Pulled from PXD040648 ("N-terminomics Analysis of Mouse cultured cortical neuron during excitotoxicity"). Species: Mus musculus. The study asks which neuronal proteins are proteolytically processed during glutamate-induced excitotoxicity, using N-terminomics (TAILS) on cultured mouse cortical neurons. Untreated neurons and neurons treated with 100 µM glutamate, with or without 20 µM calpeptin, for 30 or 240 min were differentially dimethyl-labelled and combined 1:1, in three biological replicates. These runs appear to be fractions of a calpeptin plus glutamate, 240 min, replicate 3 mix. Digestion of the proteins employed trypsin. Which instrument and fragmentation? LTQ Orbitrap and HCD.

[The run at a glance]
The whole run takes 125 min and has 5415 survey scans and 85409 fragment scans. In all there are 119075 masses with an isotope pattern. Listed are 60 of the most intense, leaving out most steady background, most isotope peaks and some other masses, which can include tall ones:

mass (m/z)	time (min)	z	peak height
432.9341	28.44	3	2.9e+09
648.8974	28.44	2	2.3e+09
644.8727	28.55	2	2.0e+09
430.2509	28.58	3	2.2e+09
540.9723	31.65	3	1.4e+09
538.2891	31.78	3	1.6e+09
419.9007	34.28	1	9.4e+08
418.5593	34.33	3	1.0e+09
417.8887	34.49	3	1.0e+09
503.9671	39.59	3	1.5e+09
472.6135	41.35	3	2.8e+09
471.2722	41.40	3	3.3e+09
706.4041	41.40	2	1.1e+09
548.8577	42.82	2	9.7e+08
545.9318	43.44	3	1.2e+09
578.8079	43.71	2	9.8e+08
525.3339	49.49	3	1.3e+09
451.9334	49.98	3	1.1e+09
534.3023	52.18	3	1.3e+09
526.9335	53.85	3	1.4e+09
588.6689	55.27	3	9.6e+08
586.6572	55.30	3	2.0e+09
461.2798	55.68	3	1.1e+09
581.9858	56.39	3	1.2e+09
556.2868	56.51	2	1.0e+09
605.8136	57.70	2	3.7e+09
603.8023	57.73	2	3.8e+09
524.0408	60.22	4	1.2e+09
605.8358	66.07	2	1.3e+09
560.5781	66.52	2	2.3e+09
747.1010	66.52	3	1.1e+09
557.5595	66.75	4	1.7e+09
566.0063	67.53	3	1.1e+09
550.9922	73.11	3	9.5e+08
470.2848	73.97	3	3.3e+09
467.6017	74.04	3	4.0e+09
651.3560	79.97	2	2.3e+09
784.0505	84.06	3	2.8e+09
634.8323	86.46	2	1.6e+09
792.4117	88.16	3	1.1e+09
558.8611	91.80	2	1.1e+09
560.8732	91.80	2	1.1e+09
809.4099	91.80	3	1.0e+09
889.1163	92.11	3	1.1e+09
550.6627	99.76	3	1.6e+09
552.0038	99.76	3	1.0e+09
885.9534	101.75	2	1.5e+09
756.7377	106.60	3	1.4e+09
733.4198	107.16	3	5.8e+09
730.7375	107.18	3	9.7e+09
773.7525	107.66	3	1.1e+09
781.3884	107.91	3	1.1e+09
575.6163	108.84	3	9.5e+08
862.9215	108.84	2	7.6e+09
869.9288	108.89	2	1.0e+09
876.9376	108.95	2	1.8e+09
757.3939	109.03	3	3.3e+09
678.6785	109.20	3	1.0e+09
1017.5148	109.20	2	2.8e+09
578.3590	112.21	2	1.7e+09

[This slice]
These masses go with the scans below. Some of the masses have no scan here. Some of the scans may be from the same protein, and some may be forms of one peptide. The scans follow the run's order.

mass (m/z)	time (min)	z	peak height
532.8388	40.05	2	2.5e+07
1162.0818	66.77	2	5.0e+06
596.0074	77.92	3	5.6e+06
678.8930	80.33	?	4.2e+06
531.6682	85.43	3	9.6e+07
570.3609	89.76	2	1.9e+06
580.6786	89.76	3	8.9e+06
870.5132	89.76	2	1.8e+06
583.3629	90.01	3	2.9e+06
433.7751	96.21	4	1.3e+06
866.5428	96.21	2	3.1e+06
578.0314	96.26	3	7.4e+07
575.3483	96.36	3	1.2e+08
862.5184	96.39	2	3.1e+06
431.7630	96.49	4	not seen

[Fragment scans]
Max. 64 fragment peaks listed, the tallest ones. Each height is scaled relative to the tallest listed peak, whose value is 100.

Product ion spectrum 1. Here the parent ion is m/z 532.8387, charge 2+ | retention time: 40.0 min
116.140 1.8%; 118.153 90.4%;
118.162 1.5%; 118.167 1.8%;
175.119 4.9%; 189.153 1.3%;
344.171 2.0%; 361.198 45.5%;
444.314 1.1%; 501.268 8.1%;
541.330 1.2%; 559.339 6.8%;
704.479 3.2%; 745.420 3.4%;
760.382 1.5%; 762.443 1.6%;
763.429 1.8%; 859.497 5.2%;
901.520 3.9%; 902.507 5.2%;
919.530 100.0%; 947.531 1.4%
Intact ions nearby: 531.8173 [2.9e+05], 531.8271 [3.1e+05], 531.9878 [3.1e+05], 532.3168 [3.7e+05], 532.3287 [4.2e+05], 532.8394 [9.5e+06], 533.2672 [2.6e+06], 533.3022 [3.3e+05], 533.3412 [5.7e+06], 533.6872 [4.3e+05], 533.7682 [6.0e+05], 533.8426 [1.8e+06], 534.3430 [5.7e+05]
Explained peaks: a_1 118.15, y_1 175.12, y_2-NH3 344.17, y_2 361.20, internal-PK(+32.06)SV 444.31, internal-PK(+32.06)SVD 559.34, b_6 704.48, internal-PK(+32.06)SVDW 745.42, y_7-H2O 901.52, y_7-NH3 902.51, y_7 919.53
Proposed sequence: (+32.06)-IPK(+32.06)SVDWR (0.40); alternatively other (0.60)
From: Procathepsin L (Ctsl, P06797), if the peptide is right

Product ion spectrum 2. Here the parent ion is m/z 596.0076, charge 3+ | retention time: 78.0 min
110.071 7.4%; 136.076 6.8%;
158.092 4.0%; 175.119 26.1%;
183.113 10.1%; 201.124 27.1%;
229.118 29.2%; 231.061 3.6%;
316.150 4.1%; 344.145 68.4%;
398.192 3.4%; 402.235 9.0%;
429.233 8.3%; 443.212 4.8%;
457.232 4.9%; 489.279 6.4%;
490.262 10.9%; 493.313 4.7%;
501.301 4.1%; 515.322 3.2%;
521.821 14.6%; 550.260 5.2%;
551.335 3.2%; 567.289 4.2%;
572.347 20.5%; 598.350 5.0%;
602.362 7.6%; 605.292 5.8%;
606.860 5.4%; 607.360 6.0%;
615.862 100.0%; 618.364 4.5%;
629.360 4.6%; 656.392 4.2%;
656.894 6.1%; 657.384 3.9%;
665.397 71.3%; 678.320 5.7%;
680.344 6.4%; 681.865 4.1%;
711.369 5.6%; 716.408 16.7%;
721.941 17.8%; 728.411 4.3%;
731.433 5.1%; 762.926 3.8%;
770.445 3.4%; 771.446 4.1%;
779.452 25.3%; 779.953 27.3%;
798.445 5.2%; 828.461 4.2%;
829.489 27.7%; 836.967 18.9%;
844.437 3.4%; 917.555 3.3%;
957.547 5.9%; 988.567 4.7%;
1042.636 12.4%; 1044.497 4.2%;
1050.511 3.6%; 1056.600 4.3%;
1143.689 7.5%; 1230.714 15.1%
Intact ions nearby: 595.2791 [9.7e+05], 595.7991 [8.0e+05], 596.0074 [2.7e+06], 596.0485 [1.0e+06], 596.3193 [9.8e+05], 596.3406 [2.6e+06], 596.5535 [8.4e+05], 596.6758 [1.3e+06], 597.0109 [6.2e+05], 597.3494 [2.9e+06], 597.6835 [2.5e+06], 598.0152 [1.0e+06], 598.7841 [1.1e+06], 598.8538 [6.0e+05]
Explained peaks: y_1-NH3 158.09, y_1 175.12, a_2 201.12, b_2 229.12, internal-DD 231.06, a_3 316.15, b_3 344.15, internal-STGK(+28.03) 402.24, a_4 429.23, internal-DDLV 443.21, b_4 457.23, y_4 489.28, y_8++ 493.31, y_9++ 521.82, y_10++ 572.35, y_5 602.36, y_11-H2O++ 606.86, y_11-H2O++ iso1 607.36, y_11++ 615.86, y_12-H2O++ 656.39, y_12-H2O++ iso1 656.89, y_12++ 665.40, y_6 716.41, y_13++ 721.94, y_14-H2O++ 770.45, y_14++ 779.45, y_14++ iso1 779.95, y_7 829.49, y_15++ 836.97, y_9 1042.64, y_10 1143.69, y_11 1230.71
Proposed sequence: LDDLVSTGK(+28.03)LNLSQVR (0.90)
From: ATP-dependent RNA helicase DDX1 (Ddx1, Q91VR5)

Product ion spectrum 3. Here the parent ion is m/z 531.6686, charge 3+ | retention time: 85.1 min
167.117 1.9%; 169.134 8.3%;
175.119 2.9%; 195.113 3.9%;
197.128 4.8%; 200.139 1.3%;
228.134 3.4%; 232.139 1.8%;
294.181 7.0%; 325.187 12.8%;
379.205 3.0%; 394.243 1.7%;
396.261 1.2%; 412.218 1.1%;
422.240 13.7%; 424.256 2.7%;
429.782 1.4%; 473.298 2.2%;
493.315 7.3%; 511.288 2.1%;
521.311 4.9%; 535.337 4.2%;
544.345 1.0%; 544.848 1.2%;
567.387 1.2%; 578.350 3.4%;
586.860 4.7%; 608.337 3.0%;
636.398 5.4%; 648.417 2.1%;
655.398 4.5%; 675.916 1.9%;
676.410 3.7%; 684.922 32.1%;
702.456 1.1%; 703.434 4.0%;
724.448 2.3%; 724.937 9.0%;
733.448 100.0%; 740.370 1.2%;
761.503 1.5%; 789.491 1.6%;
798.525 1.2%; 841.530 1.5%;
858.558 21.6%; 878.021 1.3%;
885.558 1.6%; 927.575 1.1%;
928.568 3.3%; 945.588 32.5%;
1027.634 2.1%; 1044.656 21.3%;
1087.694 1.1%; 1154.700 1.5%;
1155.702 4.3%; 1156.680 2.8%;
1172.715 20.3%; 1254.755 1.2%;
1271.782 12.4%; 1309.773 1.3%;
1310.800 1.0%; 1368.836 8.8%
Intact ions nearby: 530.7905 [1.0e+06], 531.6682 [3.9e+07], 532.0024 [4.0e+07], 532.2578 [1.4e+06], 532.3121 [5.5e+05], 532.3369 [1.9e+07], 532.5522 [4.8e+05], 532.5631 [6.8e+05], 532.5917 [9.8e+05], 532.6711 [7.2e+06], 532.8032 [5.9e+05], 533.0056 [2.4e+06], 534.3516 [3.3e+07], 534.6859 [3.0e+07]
Explained peaks: internal-PP-CO 167.12, internal-PV-CO 169.13, y_1 175.12, internal-PP 195.11, internal-PV 197.13, internal-VQ-CO 200.14, internal-VQ 228.13, y_2 232.14, internal-PPV 294.18, internal-PVQ 325.19, y_3 379.21, internal-QVSP 412.22, internal-PPVQ 422.24, internal-PVQV 424.26, y_7++ 429.78, y_8++ 473.30, internal-PVQVS 511.29, internal-PPVQV 521.31, y_4 535.34, y_10-NH3++ 578.35, y_10++ 586.86, internal-PPVQVS 608.34, y_11++ 636.40, y_12-H2O++ 675.92, y_12-NH3++ 676.41, y_12++ 684.92, y_13-H2O++ 724.45, y_13-NH3++ 724.94, y_13++ 733.45, y_6 761.50, y_7-NH3 841.53, y_7 858.56, b_9-H2O 927.58, y_9-NH3 1027.63, y_9 1044.66, y_10-H2O 1154.70, y_10 1172.72, y_11-NH3 1254.76, y_11 1271.78, y_12 1368.84
Proposed sequence: (+28.03)-VPPVQVSPLIK(+28.03)FGR (0.90)
From: ATP synthase F(0) complex subunit e, mitochondrial (Atp5me, Q06185)

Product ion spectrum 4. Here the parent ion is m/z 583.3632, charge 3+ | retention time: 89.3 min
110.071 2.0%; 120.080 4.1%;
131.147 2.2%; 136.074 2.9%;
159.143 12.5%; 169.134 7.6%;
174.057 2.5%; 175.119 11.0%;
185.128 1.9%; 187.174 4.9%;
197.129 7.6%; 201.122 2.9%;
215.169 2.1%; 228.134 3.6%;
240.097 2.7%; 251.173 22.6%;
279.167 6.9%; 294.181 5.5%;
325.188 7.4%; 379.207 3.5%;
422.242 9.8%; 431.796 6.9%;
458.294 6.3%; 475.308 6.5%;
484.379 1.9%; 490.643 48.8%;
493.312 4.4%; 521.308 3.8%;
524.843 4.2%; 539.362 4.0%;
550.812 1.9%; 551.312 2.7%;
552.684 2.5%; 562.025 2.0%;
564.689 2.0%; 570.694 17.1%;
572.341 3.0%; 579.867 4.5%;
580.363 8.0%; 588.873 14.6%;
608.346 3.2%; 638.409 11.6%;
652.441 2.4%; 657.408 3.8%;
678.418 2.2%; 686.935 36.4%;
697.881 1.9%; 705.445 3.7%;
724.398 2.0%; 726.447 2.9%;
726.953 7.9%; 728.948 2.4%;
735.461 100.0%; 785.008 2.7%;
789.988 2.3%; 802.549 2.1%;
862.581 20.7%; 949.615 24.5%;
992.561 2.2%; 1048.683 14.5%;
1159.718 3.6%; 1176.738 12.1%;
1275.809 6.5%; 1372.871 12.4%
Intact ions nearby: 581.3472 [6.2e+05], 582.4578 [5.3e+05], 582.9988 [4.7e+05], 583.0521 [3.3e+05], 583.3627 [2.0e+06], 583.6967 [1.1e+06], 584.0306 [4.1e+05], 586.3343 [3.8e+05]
Explained peaks: imm(F) 120.08, internal-VP-CO 169.13, y_1 175.12, internal-VP 197.13, b_2-CH4SO 215.17, internal-VQ 228.13, a_2 251.17, b_2 279.17, internal-VPP 294.18, internal-PVQ 325.19, y_3 379.21, internal-PPVQ 422.24, y_7++ 431.80, y_12+++ 458.29, y_8++ 475.31, internal-PLIK(+32.06) 484.38, y_13+++ 490.64, internal-PPVQV 521.31, y_9++ 524.84, y_4 539.36, b_5 572.34, y_10-H2O++ 579.87, y_10-NH3++ 580.36, y_10++ 588.87, y_11++ 638.41, y_5 652.44, y_12-NH3++ 678.42, y_12++ 686.94, y_13-H2O++ 726.45, y_13-NH3++ 726.95, y_13++ 735.46, y_7 862.58, y_8 949.62, y_9 1048.68, y_10-NH3 1159.72, y_10 1176.74, y_11 1275.81, y_12 1372.87
Proposed sequence: (+32.06)-M(+15.99)VPPVQVSPLIK(+32.06)FGR (0.90)
From: ATP synthase F(0) complex subunit e, mitochondrial (Atp5me, Q06185)

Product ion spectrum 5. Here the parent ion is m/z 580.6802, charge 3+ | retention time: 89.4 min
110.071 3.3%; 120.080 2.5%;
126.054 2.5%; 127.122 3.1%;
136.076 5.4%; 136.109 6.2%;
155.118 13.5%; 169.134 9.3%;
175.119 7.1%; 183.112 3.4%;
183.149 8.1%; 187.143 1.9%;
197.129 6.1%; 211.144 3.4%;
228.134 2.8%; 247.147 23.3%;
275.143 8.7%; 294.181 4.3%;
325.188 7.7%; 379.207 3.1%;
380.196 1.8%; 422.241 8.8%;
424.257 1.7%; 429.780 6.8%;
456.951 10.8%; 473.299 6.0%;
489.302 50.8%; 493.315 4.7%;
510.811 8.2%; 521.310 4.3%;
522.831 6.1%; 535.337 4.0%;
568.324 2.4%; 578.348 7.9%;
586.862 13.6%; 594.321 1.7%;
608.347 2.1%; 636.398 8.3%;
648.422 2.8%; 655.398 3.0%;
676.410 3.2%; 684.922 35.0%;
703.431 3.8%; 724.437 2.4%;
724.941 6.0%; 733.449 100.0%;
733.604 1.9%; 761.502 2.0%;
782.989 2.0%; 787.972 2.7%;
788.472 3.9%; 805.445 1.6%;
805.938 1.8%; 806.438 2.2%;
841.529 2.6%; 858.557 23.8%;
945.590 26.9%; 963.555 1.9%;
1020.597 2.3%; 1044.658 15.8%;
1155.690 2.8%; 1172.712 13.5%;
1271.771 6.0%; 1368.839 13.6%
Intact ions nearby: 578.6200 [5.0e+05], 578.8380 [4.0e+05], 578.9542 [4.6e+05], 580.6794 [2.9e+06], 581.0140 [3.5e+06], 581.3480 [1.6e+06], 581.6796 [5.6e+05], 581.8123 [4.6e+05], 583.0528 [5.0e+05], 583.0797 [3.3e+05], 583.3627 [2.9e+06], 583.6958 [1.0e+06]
Relative to scan 3, the neutral mass is about 147.03 Da heavier. Recurring here: that scan's y_9, y_10, y_10++, y_11, y_11++, y_12, y_12++ and y_13++.
Explained peaks: imm(F) 120.08, internal-VP-CO 169.13, y_1 175.12, internal-VP 197.13, b_2-CH4SO 211.14, internal-VQ 228.13, a_2 247.15, b_2 275.14, internal-VPP 294.18, internal-PVQ 325.19, y_3 379.21, internal-PPVQ 422.24, internal-PVQV 424.26, y_7++ 429.78, y_12+++ 456.95, y_8++ 473.30, y_13+++ 489.30, internal-PPVQV 521.31, y_9++ 522.83, y_4 535.34, b_5 568.32, y_10-NH3++ 578.35, y_10++ 586.86, y_11++ 636.40, y_5 648.42, y_12-NH3++ 676.41, y_12++ 684.92, y_13-H2O++ 724.44, y_13-NH3++ 724.94, y_13++ 733.45, y_6 761.50, y_14++ 782.99, y_7-NH3 841.53, y_7 858.56, y_8 945.59, y_9 1044.66, y_10-NH3 1155.69, y_10 1172.71, y_11 1271.77, y_12 1368.84
Proposed sequence: (+28.03)-M(+15.99)VPPVQVSPLIK(+28.03)FGR (0.90)
From: ATP synthase F(0) complex subunit e, mitochondrial (Atp5me, Q06185)

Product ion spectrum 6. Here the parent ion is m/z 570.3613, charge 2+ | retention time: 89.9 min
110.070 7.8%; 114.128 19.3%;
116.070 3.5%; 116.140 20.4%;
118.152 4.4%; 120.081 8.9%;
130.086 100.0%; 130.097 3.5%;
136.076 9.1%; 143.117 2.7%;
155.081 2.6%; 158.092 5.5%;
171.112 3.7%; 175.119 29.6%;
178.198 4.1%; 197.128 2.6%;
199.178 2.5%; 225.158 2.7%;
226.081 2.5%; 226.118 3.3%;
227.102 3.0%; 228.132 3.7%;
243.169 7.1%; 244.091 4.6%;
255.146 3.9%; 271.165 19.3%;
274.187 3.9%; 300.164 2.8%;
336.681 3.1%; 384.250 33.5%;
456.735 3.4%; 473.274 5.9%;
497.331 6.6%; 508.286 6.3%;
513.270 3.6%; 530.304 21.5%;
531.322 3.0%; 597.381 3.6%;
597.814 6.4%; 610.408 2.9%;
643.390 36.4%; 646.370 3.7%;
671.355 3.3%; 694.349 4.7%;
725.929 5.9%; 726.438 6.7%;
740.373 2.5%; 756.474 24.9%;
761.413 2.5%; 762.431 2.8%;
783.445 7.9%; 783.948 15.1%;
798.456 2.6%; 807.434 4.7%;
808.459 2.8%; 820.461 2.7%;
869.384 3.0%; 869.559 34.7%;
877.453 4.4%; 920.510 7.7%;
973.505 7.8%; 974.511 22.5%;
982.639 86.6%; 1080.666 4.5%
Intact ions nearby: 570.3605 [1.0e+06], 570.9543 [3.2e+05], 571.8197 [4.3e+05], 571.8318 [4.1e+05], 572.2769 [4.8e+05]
Explained peaks: a_1 130.09, internal-IG-CO 143.12, y_1-NH3 158.09, internal-IG 171.11, y_1 175.12, a_2 243.17, b_2 271.17, y_3-NH3 300.16, b_3 384.25, b_4 497.33, y_6-NH3 513.27, y_6 530.30, b_5 610.41, y_7 643.39, y_8 756.47, y_9 869.56, y_10 982.64
Proposed sequence: (+28.03)-ELLIIGGVAAR (0.90)
From: ATP-dependent RNA helicase DDX1 (Ddx1, Q91VR5)

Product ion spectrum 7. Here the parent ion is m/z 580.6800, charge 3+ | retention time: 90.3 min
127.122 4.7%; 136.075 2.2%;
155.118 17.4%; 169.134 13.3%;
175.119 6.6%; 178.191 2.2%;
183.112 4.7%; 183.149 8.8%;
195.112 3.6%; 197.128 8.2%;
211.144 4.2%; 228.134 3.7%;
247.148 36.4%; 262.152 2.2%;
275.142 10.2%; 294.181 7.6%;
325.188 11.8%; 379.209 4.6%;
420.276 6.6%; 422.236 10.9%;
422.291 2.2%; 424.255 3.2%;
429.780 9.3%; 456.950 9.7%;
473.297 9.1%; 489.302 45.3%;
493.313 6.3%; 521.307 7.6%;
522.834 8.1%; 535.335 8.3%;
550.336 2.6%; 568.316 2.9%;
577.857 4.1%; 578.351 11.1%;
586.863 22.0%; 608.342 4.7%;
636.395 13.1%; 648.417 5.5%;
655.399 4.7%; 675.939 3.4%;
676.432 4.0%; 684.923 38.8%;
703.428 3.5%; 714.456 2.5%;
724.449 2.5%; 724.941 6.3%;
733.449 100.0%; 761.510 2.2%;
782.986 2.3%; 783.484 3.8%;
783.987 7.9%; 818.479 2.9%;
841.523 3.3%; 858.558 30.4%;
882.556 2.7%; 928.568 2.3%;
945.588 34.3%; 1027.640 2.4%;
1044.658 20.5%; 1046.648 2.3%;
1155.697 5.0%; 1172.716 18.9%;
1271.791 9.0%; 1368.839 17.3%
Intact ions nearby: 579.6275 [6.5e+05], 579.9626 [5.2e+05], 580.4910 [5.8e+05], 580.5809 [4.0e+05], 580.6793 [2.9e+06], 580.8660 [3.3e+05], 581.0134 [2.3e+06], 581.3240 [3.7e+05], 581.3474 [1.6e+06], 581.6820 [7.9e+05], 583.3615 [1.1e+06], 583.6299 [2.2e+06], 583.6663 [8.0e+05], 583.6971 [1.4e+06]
The same precursor as scan 5. Recurring here: that scan's y_11, y_11++, y_12, y_12++, y_12+++, y_13++, y_13+++ and y_14++.
Explained peaks: internal-VP-CO 169.13, y_1 175.12, internal-PP 195.11, internal-VP 197.13, b_2-CH4SO 211.14, internal-VQ 228.13, a_2 247.15, b_2 275.14, internal-VPP 294.18, internal-PVQ 325.19, y_3 379.21, internal-PVQV 424.26, y_7++ 429.78, y_12+++ 456.95, y_8++ 473.30, y_13+++ 489.30, internal-PPVQV 521.31, y_9++ 522.83, y_4 535.34, b_5 568.32, y_10-H2O++ 577.86, y_10-NH3++ 578.35, y_10++ 586.86, internal-PPVQVS 608.34, y_11++ 636.40, y_5 648.42, y_12++ 684.92, y_13-H2O++ 724.45, y_13-NH3++ 724.94, y_13++ 733.45, y_6 761.51, y_14++ 782.99, y_14++ iso1 783.48, b_8-CH4SO 818.48, y_7-NH3 841.52, y_7 858.56, y_8-NH3 928.57, y_8 945.59, y_9-NH3 1027.64, y_9 1044.66, y_10-NH3 1155.70, y_10 1172.72, y_11 1271.79, y_12 1368.84
Proposed sequence: (+28.03)-M(+15.99)VPPVQVSPLIK(+28.03)FGR (0.90)
From: ATP synthase F(0) complex subunit e, mitochondrial (Atp5me, Q06185)

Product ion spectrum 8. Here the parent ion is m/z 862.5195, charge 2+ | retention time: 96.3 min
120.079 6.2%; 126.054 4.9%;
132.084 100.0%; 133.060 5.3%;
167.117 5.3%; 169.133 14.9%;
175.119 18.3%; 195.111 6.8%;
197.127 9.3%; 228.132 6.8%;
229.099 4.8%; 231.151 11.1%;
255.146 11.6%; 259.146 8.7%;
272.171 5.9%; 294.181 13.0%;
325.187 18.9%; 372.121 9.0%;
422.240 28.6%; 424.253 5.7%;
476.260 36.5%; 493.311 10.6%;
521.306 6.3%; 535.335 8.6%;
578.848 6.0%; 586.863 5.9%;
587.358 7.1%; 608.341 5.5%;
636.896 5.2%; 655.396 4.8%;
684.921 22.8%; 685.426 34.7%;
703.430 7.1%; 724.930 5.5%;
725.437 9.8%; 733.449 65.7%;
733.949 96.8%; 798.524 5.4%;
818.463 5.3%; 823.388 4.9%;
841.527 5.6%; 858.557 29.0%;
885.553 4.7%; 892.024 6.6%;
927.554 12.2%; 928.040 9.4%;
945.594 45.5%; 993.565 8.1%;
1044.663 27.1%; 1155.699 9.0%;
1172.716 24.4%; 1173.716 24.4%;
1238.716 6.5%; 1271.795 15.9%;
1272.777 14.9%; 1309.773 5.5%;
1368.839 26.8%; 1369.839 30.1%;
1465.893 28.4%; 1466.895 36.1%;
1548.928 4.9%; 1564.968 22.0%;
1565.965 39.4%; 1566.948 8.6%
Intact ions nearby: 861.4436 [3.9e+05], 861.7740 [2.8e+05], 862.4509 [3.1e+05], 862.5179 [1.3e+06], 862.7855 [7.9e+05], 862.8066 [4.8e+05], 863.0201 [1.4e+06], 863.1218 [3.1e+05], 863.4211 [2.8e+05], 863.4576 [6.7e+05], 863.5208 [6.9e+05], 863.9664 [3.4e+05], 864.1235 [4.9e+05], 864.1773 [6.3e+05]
Relative to scan 7, this peptide measures about 15.99 Da lighter. Shared peaks include scan 7's y_8, y_9, y_10, y_10++, y_11, y_12, y_12++ and y_13++. Shifted by that mass: scan 7's b_2 to 259.15.
Explained peaks: imm(F) 120.08, a_1 132.08, internal-VP-CO 169.13, y_1 175.12, internal-VP 197.13, a_2 231.15, b_2 259.15, internal-VPP 294.18, internal-PVQ 325.19, internal-PPVQ 422.24, internal-PVQV 424.25, internal-PPVQV 521.31, y_4 535.34, y_10++ 586.86, internal-PPVQVS 608.34, y_12++ 684.92, y_12++ iso1 685.43, y_13-NH3++ 724.93, y_13++ 733.45, y_13++ iso1 733.95, y_7-NH3 841.53, y_7 858.56, y_8 945.59, y_9 1044.66, y_10-NH3 1155.70, y_10 1172.72, y_10 iso1 1173.72, y_11 1271.80, y_12 1368.84, y_12 iso1 1369.84, y_13 1465.89, y_13 iso1 1466.90, y_14 1564.97, y_14 iso1 1565.97
Proposed sequence: (+28.03)-MVPPVQVSPLIK(+28.03)FGR (0.90)
From: ATP synthase F(0) complex subunit e, mitochondrial (Atp5me, Q06185)

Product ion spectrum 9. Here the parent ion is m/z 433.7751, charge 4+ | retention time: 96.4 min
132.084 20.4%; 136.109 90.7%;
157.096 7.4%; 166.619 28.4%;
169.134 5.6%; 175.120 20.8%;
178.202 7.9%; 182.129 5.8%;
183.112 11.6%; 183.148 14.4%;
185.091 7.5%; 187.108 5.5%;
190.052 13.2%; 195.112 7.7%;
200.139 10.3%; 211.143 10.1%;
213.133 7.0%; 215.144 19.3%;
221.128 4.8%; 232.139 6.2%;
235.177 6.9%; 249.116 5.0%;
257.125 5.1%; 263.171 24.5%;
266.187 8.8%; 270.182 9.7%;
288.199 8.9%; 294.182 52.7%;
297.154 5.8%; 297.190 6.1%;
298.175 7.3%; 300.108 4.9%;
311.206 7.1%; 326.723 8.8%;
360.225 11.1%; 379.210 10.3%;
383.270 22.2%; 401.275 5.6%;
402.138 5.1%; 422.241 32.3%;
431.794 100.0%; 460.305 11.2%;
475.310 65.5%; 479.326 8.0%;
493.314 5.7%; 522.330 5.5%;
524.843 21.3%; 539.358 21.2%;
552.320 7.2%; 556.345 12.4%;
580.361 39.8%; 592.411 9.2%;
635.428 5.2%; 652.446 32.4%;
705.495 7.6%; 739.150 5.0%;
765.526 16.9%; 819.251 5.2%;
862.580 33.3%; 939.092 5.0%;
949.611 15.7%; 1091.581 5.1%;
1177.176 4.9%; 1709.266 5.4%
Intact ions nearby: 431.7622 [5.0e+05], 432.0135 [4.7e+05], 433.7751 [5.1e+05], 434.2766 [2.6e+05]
Compared with scan 4, this peptide measures about 16.00 Da lighter. Shared peaks include scan 4's y_3, y_4, y_5, y_7, y_7++, y_8, y_8++ and y_9++. Moved by the same mass: scan 4's b_2 to 263.17, b_5 to 556.35.
Explained peaks: a_1 136.11, internal-SP-CO 157.10, y_1 175.12, internal-PL-CO 183.15, internal-SP 185.09, internal-VS 187.11, internal-PP 195.11, internal-PL 211.14, y_2 232.14, a_2 235.18, b_2 263.17, y_4++ 270.18, y_7+++ 288.20, internal-VPP 294.18, internal-SPL 298.18, y_5++ 326.72, b_3 360.23, y_3 379.21, y_6++ 383.27, internal-PPVQ 422.24, y_7++ 431.79, y_8++ 475.31, y_4-NH3 522.33, y_9++ 524.84, y_4 539.36, b_5 556.35, y_10-NH3++ 580.36, y_5 652.45, y_6 765.53, y_7 862.58, y_8 949.61
Proposed sequence: (+32.06)-MVPPVQVSPLIK(+32.06)FGR (0.90)
From: ATP synthase F(0) complex subunit e, mitochondrial (Atp5me, Q06185)

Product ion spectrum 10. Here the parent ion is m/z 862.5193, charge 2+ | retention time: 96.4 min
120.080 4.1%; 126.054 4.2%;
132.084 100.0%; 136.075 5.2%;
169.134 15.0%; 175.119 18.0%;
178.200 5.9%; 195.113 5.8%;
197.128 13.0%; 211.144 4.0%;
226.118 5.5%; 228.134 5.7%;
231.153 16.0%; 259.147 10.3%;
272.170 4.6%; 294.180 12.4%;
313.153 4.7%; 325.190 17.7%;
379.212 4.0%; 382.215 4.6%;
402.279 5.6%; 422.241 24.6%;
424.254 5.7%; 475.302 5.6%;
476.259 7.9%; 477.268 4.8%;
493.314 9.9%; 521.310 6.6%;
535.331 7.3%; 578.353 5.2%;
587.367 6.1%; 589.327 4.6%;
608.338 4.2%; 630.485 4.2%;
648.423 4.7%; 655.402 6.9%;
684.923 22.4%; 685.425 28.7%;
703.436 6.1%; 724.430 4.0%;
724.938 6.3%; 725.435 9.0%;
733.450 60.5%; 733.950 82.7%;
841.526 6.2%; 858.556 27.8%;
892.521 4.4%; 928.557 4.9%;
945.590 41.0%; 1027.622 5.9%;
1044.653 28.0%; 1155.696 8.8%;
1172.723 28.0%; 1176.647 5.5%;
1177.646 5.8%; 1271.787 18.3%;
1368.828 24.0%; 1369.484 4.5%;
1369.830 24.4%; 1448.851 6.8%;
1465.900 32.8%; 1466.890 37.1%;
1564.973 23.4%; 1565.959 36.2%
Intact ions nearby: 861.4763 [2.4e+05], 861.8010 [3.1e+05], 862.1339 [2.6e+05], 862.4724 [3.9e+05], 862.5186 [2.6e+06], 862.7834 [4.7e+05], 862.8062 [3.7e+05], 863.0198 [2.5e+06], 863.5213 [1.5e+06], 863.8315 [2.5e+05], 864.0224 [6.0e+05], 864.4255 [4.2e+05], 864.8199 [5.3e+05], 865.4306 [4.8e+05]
Same precursor as scan 8 and at about the same time. Recurring here: that scan's y_9, y_10, y_11, y_12, y_12++, y_13, y_13++ and y_14.
Explained peaks: imm(F) 120.08, a_1 132.08, internal-VP-CO 169.13, y_1 175.12, internal-PP 195.11, internal-VP 197.13, internal-PL 211.14, internal-VQ 228.13, a_2 231.15, b_2 259.15, internal-VPP 294.18, internal-PVQ 325.19, y_3 379.21, internal-PPVQ 422.24, internal-PVQV 424.25, internal-PPVQV 521.31, y_4 535.33, y_10-NH3++ 578.35, internal-PPVQVS 608.34, y_5 648.42, y_12++ 684.92, y_12++ iso1 685.43, y_13-H2O++ 724.43, y_13-NH3++ 724.94, y_13-NH3++ iso1 725.44, y_13++ 733.45, y_13++ iso1 733.95, y_7-NH3 841.53, y_7 858.56, y_8-NH3 928.56, y_8 945.59, y_9-NH3 1027.62, y_9 1044.65, y_10-NH3 1155.70, y_10 1172.72, y_11 1271.79, y_12 1368.83, y_12 iso1 1369.83, y_13-NH3 1448.85, y_13 1465.90, y_14 1564.97
Proposed sequence: (+28.03)-MVPPVQVSPLIK(+28.03)FGR (0.90)
From: ATP synthase F(0) complex subunit e, mitochondrial (Atp5me, Q06185)

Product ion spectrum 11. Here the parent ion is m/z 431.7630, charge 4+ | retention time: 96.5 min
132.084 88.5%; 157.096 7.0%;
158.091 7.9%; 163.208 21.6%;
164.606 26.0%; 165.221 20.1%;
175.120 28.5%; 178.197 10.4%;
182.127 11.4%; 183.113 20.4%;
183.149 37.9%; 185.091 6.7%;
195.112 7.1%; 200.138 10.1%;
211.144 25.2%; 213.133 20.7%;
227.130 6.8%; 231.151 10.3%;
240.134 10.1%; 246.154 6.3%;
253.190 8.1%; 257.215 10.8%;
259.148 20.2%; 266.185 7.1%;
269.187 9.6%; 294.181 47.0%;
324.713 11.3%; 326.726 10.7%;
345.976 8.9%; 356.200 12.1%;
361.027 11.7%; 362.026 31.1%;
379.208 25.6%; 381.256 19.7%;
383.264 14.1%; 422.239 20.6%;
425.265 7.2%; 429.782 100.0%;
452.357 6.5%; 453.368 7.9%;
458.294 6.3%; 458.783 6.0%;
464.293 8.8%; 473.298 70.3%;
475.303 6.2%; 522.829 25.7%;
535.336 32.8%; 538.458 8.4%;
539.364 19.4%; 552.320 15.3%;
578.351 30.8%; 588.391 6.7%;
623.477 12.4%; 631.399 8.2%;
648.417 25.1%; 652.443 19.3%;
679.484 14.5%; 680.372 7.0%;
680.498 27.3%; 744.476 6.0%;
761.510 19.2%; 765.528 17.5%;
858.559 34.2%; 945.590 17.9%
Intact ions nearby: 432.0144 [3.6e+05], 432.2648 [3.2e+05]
Same neutral mass as scan 10, in a different charge state and at about the same time. Recurring here: scan 10's b_2, y_1, y_3, y_4, y_5, y_7 and y_8.
Explained peaks: a_1 132.08, internal-SP-CO 157.10, y_1-NH3 158.09, y_1 175.12, internal-PL-CO 183.15, internal-SP 185.09, internal-PP 195.11, internal-PL 211.14, a_2 231.15, b_2 259.15, internal-VPP 294.18, y_5++ 324.71, b_3 356.20, y_3 379.21, y_6++ 381.26, internal-PPVQ 422.24, y_7++ 429.78, y_8-H2O++ 464.29, y_8++ 473.30, y_9++ 522.83, y_4 535.34, b_5 552.32, y_10-NH3++ 578.35, y_5-NH3 631.40, y_5 648.42, b_6 680.37, y_6-NH3 744.48, y_6 761.51, y_7 858.56, y_8 945.59
Proposed sequence: (+28.03)-MVPPVQVSPLIK(+28.03)FGR (0.90)
From: ATP synthase F(0) complex subunit e, mitochondrial (Atp5me, Q06185)

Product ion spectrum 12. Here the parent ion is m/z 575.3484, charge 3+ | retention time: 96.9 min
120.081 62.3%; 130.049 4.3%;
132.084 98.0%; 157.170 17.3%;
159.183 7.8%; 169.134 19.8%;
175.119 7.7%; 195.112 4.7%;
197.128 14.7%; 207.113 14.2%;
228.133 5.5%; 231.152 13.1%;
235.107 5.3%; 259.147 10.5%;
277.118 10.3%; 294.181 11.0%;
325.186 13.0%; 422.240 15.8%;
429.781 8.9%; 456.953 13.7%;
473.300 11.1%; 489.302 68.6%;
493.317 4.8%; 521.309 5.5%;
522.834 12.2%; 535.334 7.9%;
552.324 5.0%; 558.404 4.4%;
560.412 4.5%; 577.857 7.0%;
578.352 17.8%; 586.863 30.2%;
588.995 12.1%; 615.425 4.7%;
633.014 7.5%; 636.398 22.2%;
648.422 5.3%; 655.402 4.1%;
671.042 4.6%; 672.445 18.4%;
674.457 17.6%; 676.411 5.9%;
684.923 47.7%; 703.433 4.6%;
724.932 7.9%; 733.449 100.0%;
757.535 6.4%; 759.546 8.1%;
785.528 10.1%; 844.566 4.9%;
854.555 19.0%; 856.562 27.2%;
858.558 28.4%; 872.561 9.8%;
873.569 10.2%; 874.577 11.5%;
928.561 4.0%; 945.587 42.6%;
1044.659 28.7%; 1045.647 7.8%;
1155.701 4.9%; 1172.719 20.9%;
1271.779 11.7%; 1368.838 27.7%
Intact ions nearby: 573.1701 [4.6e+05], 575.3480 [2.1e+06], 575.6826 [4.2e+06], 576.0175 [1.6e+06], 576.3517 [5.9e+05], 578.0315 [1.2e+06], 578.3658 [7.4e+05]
The same neutral mass as scan 11, at another charge and at about the same time. Recurring here: that scan's y_1, y_4, y_5, y_7, y_7++, y_8, y_8++ and y_9++.
Explained peaks: imm(F) 120.08, a_1 132.08, internal-VP-CO 169.13, y_1 175.12, internal-PP 195.11, internal-VP 197.13, internal-VQ 228.13, a_2 231.15, b_2 259.15, internal-VPP 294.18, internal-PVQ 325.19, internal-PPVQ 422.24, y_7++ 429.78, y_12+++ 456.95, y_8++ 473.30, y_13+++ 489.30, internal-PPVQV 521.31, y_9++ 522.83, y_4 535.33, b_5 552.32, y_10-H2O++ 577.86, y_10-NH3++ 578.35, y_10++ 586.86, y_11++ 636.40, y_5 648.42, y_12-NH3++ 676.41, y_12++ 684.92, y_13-NH3++ 724.93, y_13++ 733.45, y_7 858.56, y_8-NH3 928.56, y_8 945.59, y_9 1044.66, y_10-NH3 1155.70, y_10 1172.72, y_11 1271.78, y_12 1368.84
Proposed sequence: (+28.03)-MVPPVQVSPLIK(+28.03)FGR (0.90)
From: ATP synthase F(0) complex subunit e, mitochondrial (Atp5me, Q06185)

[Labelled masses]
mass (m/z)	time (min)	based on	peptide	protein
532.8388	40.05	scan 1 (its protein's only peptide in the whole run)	(+32.06)-IPK(+32.06)SVDWR (only a guess)	Ctsl, if the peptide is right (rests on one peptide)
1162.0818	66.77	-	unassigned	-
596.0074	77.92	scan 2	LDDLVSTGK(+28.03)LNLSQVR	Ddx1
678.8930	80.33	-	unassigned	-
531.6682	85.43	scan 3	(+28.03)-VPPVQVSPLIK(+28.03)FGR	Atp5me
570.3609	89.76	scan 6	(+28.03)-ELLIIGGVAAR	Ddx1
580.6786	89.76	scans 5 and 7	(+28.03)-M(+15.99)VPPVQVSPLIK(+28.03)FGR	Atp5me
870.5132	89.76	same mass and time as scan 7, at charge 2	(+28.03)-M(+15.99)VPPVQVSPLIK(+28.03)FGR	Atp5me
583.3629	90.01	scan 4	(+32.06)-M(+15.99)VPPVQVSPLIK(+32.06)FGR	Atp5me
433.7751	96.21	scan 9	(+32.06)-MVPPVQVSPLIK(+32.06)FGR	Atp5me
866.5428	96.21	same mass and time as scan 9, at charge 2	(+32.06)-MVPPVQVSPLIK(+32.06)FGR	Atp5me
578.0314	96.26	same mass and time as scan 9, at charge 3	(+32.06)-MVPPVQVSPLIK(+32.06)FGR	Atp5me
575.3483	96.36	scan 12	(+28.03)-MVPPVQVSPLIK(+28.03)FGR	Atp5me
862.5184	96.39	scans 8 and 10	(+28.03)-MVPPVQVSPLIK(+28.03)FGR	Atp5me
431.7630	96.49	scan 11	(+28.03)-MVPPVQVSPLIK(+28.03)FGR	Atp5me

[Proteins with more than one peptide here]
- Scans 2 and 6: 2 peptides of ATP-dependent RNA helicase DDX1 (Ddx1, Q91VR5). These scans cover residues 320-330 and 350-365 of its 740 residues.
- Scans 3, 4, 5, 7, 8, 9, 10, 11 and 12: 2 peptides of ATP synthase F(0) complex subunit e, mitochondrial (Atp5me, Q06185). These scans cover residues 1-15 of its 71 residues.